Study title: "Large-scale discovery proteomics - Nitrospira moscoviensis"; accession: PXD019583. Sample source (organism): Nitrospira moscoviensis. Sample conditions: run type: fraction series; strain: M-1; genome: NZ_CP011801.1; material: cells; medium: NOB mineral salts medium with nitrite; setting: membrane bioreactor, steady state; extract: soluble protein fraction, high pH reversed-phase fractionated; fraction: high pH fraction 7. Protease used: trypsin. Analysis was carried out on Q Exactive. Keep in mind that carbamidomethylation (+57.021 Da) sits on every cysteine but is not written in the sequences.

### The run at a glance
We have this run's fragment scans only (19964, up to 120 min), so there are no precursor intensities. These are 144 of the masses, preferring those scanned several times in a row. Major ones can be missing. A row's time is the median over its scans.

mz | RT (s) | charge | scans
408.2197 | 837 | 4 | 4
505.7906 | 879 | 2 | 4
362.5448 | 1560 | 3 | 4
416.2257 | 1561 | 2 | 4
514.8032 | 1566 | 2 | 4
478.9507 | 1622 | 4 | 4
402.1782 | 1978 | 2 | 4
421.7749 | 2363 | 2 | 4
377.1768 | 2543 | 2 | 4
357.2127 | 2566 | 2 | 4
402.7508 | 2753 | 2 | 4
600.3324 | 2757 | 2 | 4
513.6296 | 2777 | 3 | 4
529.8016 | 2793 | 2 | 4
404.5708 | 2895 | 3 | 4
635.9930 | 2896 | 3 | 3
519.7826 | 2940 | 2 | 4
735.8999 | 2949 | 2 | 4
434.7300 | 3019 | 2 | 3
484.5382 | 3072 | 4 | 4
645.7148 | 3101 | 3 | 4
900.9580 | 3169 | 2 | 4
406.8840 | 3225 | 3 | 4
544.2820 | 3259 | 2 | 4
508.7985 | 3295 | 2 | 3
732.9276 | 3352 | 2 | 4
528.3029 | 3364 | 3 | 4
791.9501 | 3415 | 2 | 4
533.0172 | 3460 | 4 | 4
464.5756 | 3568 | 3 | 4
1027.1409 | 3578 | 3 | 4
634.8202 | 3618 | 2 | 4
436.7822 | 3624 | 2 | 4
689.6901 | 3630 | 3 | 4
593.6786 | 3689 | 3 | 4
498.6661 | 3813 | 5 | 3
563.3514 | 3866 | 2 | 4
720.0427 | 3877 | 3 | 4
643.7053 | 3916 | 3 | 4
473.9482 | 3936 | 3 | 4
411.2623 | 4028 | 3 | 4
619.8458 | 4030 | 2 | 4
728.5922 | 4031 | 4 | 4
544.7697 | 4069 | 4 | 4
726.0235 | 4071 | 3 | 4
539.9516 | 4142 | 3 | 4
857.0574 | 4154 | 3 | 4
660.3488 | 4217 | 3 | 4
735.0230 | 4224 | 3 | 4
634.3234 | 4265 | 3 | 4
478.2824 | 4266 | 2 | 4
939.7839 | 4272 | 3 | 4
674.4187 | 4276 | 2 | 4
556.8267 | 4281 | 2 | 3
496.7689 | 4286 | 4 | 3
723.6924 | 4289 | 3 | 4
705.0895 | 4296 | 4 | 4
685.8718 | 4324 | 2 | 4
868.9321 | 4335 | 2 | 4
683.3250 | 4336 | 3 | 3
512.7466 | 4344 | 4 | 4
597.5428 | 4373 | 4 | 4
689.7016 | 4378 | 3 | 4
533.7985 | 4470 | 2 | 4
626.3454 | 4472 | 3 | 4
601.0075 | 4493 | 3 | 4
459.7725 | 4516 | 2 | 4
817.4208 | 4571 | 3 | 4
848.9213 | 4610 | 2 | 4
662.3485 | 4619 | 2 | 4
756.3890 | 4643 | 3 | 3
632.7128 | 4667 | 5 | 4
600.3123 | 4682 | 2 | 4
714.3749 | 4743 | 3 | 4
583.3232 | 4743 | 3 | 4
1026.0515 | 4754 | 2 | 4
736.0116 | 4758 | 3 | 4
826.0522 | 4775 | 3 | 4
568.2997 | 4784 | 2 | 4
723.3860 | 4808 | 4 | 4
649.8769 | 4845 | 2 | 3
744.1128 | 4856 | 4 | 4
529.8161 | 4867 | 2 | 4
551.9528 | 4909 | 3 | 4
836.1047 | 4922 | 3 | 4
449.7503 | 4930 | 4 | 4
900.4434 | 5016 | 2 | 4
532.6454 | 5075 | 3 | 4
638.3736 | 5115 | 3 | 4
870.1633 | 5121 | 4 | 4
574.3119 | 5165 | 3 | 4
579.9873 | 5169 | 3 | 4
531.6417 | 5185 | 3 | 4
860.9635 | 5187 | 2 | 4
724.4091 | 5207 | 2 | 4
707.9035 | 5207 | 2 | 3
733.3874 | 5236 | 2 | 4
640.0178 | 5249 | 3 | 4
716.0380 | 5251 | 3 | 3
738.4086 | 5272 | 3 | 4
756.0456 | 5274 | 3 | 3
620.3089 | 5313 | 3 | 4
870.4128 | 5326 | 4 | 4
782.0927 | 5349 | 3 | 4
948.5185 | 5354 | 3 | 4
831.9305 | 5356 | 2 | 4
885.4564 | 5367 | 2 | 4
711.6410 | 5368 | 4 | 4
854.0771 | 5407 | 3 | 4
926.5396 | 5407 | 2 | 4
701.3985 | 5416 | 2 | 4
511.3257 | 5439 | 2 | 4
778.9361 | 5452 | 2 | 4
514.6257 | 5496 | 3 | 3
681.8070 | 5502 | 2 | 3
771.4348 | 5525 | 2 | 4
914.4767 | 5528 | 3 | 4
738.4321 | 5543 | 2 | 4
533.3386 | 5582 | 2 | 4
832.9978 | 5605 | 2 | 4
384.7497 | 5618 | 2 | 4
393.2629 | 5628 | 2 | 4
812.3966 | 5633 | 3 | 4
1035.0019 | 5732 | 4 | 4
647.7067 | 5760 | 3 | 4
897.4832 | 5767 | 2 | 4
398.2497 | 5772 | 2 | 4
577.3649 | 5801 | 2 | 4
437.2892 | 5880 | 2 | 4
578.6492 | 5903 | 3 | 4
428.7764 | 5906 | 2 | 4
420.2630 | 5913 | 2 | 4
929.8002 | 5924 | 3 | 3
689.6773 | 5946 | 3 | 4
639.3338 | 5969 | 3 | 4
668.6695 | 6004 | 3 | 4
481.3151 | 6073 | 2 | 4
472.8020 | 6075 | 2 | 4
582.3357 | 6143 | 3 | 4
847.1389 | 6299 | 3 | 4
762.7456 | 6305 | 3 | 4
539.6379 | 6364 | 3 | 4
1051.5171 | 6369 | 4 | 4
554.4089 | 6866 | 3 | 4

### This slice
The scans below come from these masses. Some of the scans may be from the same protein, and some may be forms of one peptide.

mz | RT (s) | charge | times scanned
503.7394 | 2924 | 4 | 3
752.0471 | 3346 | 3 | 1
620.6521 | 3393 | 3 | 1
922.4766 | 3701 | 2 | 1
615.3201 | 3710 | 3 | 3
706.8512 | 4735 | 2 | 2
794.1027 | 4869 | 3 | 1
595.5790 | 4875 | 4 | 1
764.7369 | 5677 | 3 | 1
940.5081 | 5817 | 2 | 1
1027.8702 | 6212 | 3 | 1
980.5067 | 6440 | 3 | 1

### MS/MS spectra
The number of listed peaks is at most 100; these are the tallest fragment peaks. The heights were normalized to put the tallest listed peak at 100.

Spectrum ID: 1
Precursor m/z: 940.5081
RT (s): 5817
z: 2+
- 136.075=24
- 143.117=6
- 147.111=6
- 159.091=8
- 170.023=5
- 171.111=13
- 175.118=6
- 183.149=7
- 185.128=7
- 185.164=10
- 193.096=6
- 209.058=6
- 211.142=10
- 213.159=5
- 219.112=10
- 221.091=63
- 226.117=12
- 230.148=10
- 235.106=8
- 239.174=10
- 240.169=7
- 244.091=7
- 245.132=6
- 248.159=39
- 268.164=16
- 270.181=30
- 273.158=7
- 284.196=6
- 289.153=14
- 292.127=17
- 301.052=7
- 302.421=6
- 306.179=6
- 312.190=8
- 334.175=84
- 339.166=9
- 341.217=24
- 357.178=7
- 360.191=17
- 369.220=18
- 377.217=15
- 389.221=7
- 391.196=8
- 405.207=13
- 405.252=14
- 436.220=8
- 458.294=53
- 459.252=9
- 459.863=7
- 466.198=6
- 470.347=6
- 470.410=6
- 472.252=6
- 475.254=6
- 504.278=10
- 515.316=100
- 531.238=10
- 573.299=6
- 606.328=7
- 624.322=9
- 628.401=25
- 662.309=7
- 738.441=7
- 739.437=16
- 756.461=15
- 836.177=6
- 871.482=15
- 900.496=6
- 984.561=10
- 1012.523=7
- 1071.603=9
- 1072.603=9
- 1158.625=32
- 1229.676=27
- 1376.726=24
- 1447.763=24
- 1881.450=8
Best hit: YGLVAFASSLDQIGPITK
Posterior probability: 99%
Matched peaks: {"136.075": "immonium Y", "143.117": "int GL-CO", "147.111": "y1", "171.111": "int GL", "183.149": "int PI-CO", "185.164": "int LV-CO", "193.096": "a2", "211.142": "int PI", "213.159": "int LV", "219.112": "int AF", "221.091": "b2", "230.148": "y2-H2O", "244.091": "int DQ", "248.159": "y2", "268.164": "int IGP", "270.181": "int GLV", "284.196": "int LVA", "306.179": "a3", "312.190": "int PIT", "334.175": "b3", "341.217": "int GLVA", "458.294": "y4", "504.278": "b5", "515.316": "y5", "606.328": "y12-H2O^2", "628.401": "y6", "738.441": "y7-H2O", "739.437": "y7-NH3", "756.461": "y7", "871.482": "y8", "984.561": "y9", "1071.603": "y10", "1072.603": "y10 13C", "1158.625": "y11", "1229.676": "y12", "1376.726": "y13", "1447.763": "y14"}

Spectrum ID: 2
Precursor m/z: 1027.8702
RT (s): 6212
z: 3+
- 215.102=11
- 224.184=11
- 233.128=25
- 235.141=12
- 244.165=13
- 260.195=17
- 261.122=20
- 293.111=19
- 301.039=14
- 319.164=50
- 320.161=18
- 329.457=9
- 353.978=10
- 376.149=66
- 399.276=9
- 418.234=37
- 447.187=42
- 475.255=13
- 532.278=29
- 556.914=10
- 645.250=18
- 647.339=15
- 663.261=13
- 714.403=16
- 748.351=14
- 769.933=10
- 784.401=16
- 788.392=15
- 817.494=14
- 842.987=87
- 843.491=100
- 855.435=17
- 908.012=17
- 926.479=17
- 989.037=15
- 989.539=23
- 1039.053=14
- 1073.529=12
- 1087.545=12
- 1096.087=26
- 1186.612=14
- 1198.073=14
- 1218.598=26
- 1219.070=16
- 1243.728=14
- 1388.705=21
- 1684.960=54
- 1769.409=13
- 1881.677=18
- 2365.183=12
Best hit: ESPYDALLDVYEPGSTVASLRPLFAQLK selected as M+2
Posterior probability: 60%
Matched peaks: {"260.195": "y2", "376.149": "int PYD", "447.187": "int PYDA", "645.250": "b6-H2O", "663.261": "b6", "842.987": "y16^2", "843.491": "y16^2 13C", "989.037": "y18^2", "989.539": "y18^2 13C", "1096.087": "y20^2", "1684.960": "y16"}

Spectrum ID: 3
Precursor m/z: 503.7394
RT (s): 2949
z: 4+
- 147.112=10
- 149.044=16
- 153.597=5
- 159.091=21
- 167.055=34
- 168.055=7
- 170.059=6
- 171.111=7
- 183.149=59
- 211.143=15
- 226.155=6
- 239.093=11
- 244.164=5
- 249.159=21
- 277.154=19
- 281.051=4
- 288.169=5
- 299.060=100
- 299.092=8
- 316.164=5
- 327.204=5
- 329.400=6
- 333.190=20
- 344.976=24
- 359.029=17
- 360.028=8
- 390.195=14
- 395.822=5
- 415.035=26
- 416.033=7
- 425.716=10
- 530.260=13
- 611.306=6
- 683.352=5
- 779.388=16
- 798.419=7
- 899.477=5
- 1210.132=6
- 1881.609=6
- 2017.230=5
Best hit: unknown

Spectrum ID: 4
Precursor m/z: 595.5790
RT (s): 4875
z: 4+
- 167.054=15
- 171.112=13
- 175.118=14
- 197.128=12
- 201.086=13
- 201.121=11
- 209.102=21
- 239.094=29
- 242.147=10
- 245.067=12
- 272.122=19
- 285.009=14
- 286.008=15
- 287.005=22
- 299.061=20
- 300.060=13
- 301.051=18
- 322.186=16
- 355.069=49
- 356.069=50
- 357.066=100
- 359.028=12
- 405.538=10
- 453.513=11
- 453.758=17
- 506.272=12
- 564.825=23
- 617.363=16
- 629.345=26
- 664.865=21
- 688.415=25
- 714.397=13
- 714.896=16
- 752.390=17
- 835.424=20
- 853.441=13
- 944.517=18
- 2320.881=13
Best hit: AHITTIDTVVAEALQQAQVSKR
Posterior probability: 99%
Matched peaks: {"175.118": "y1", "209.102": "b2", "272.122": "int AEA", "322.186": "b3", "506.272": "b5-H2O", "564.825": "y10^2", "629.345": "y11^2", "664.865": "y12^2", "714.397": "y13^2", "714.896": "y13^2 13C", "752.390": "b7", "835.424": "b8-H2O", "853.441": "b8", "944.517": "y8"}

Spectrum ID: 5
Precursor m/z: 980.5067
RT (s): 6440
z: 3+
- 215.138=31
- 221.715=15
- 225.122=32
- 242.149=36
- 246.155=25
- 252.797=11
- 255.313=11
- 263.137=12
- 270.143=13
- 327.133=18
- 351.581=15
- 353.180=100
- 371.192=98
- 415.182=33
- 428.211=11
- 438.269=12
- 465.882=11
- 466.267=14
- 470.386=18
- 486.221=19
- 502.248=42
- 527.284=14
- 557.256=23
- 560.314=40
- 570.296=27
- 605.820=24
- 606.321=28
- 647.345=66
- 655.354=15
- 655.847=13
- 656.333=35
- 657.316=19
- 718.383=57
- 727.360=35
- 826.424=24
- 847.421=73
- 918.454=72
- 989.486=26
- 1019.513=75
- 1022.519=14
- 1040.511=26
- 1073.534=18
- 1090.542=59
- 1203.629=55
Best hit: EIQLPTTDAAVAVYYVLATAEASSNLAR selected as M+2
Posterior probability: 90%
Matched peaks: {"215.138": "a2", "225.122": "b2-H2O", "242.149": "int IQ", "246.155": "y2", "263.137": "int VY", "327.133": "int YY", "353.180": "b3-H2O", "371.192": "b3", "415.182": "int PTTD", "466.267": "b4-H2O", "486.221": "int PTTDA", "557.256": "int PTTDAA", "560.314": "y5", "647.345": "y6", "718.383": "y7", "847.421": "y8", "918.454": "y9", "1019.513": "y10", "1022.519": "b10-H2O", "1040.511": "b10", "1073.534": "y11-NH3", "1090.542": "y11", "1203.629": "y12"}

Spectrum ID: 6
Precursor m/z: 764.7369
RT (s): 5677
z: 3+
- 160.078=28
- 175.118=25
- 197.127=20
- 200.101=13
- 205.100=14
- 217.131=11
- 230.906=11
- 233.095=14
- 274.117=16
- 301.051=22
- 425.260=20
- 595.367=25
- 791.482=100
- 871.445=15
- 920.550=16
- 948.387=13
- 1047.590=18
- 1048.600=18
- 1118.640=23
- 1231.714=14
Best hit: MTTDELEQLLAQQPVAVLHR
Posterior probability: 90%
Matched peaks: {"175.118": "y1", "197.127": "int PV", "200.101": "int AQ", "205.100": "a2", "233.095": "b2", "425.260": "y3", "595.367": "y5", "791.482": "y7", "948.387": "b8", "1047.590": "y9", "1048.600": "y9 13C", "1118.640": "y10", "1231.714": "y11"}

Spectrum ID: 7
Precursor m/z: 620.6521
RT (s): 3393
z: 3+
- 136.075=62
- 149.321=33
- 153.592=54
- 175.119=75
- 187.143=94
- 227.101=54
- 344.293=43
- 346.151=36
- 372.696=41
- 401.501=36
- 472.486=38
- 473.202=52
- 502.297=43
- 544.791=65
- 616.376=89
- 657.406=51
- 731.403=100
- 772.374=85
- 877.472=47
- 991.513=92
Best hit: M(+15.99)LQHFVPPYDATVVAR
Posterior probability: 90%
Matched peaks: {"136.075": "immonium Y", "175.119": "y1", "473.202": "int PPYD", "544.791": "y10^2", "616.376": "y6", "731.403": "y7", "772.374": "b6", "991.513": "y9"}

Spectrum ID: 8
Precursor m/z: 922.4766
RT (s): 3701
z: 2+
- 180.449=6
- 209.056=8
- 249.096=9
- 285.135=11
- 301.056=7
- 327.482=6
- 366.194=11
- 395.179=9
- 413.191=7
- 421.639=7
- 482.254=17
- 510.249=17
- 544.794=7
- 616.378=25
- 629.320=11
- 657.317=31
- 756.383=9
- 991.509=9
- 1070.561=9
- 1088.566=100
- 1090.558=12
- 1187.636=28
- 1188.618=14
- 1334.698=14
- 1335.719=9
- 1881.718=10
Compared with scan 7, this peptide measures about 16.00 Da lighter. The peaks in common include scan 7's y6, y9 and y10^2. Shifted by that mass: that scan's b6 to 756.383.
Best hit: MLQHFVPPYDATVVAR
Posterior probability: 90%
Matched peaks: {"285.135": "int HF", "413.191": "int QHF", "482.254": "a4", "510.249": "b4", "544.794": "y10^2", "616.378": "y6", "629.320": "a5", "657.317": "b5", "756.383": "b6", "991.509": "y9", "1070.561": "y10-H2O", "1088.566": "y10", "1187.636": "y11", "1334.698": "y12"}

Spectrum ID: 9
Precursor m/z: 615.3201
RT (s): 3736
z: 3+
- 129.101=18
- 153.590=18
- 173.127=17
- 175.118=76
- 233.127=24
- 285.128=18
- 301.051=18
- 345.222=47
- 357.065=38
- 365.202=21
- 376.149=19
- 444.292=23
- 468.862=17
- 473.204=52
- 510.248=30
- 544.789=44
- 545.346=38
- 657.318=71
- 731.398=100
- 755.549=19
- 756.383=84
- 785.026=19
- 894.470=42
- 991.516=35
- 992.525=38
The same neutral mass as scan 8, in a different charge state. Shared peaks include that scan's b4, b5, b6, y9 and y10^2.
Best hit: MLQHFVPPYDATVVAR
Posterior probability: 99%
Matched peaks: {"175.118": "y1", "345.222": "y3", "376.149": "int PYD", "444.292": "y4", "473.204": "int PPYD", "510.248": "b4", "544.789": "y10^2", "545.346": "y5", "657.318": "b5", "731.398": "y7", "756.383": "b6", "894.470": "y8", "991.516": "y9", "992.525": "y9 13C"}

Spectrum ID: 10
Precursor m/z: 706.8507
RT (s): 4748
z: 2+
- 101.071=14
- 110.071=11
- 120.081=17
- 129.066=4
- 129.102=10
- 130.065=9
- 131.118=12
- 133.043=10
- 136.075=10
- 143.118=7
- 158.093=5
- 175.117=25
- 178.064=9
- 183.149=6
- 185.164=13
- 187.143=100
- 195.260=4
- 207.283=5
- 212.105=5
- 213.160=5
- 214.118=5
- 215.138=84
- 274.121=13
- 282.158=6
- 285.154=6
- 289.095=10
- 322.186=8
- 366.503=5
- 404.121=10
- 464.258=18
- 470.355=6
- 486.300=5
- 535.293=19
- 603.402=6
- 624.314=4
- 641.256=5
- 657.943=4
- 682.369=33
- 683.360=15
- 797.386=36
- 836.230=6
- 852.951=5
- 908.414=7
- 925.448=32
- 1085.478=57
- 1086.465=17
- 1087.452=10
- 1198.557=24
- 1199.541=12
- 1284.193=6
Best hit: TLICQDFAAAFR
Posterior probability: 99%
Matched peaks: {"101.071": "immonium Q", "120.081": "immonium F", "133.043": "immonium C(cam)", "158.093": "y1-NH3", "175.117": "y1", "187.143": "a2", "214.118": "int AAA", "215.138": "b2", "274.121": "int IC", "289.095": "int CQ", "322.186": "y2", "404.121": "int CQD", "464.258": "y4", "535.293": "y5", "682.369": "y6", "797.386": "y7", "908.414": "y8-NH3", "925.448": "y8", "1085.478": "y9", "1198.557": "y10"}

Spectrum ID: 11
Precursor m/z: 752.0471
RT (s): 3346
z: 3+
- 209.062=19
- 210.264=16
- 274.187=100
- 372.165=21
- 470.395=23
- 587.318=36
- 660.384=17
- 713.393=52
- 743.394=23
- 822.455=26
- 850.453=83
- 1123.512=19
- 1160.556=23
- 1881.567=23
Best hit: GRLDLSAHPFTTSFHPTDVR
Posterior probability: 90%
Matched peaks: {"274.187": "y2", "372.165": "int SFH", "587.318": "y5", "713.393": "b7", "822.455": "a8", "850.453": "b8"}

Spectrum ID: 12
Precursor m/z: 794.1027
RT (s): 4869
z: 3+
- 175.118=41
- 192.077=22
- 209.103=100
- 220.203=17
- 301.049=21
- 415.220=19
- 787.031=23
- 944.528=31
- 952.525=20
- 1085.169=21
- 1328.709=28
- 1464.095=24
Best hit: AHITTIDTVVAEALQQAQVSKR selected as M+1
Posterior probability: 60%
Matched peaks: {"175.118": "y1", "209.103": "b2", "415.220": "int DTVV", "944.528": "y8", "952.525": "b9", "1328.709": "y12"}

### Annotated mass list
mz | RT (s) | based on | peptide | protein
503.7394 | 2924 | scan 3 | unknown | -
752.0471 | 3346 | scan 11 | GRLDLSAHPFTTSFHPTDVR | Metal-dependent carboxypeptidase (A0A0K2G9S9)
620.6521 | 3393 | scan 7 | M(+15.99)LQHFVPPYDATVVAR | gatA
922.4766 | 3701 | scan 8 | MLQHFVPPYDATVVAR | gatA
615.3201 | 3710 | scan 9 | MLQHFVPPYDATVVAR | gatA
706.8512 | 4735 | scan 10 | TLICQDFAAAFR | gatA
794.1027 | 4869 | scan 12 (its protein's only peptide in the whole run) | AHITTIDTVVAEALQQAQVSKR selected as M+1 (uncertain) | gcp, if the peptide is right (rests on one peptide)
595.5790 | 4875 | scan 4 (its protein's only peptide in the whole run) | AHITTIDTVVAEALQQAQVSKR | gcp (rests on one peptide)
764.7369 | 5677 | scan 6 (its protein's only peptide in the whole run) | MTTDELEQLLAQQPVAVLHR | Putative Helicase (N-terminal) (A0A0K2GCZ4) (rests on one peptide)
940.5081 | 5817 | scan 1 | YGLVAFASSLDQIGPITK | gatA
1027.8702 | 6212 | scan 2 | ESPYDALLDVYEPGSTVASLRPLFAQLK selected as M+2 (uncertain) | Metal-dependent carboxypeptidase (A0A0K2G9S9), if the peptide is right
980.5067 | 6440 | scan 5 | EIQLPTTDAAVAVYYVLATAEASSNLAR selected as M+2 | gatA

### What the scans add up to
- Scans 1, 5, 7, 8, 9 and 10: 4 peptides of Glutamyl-tRNA(Gln) amidotransferase subunit A (gatA, A0A0K2GG32). These scans cover residues 95-110, 201-218, 297-324 and 384-395 of its 488 residues.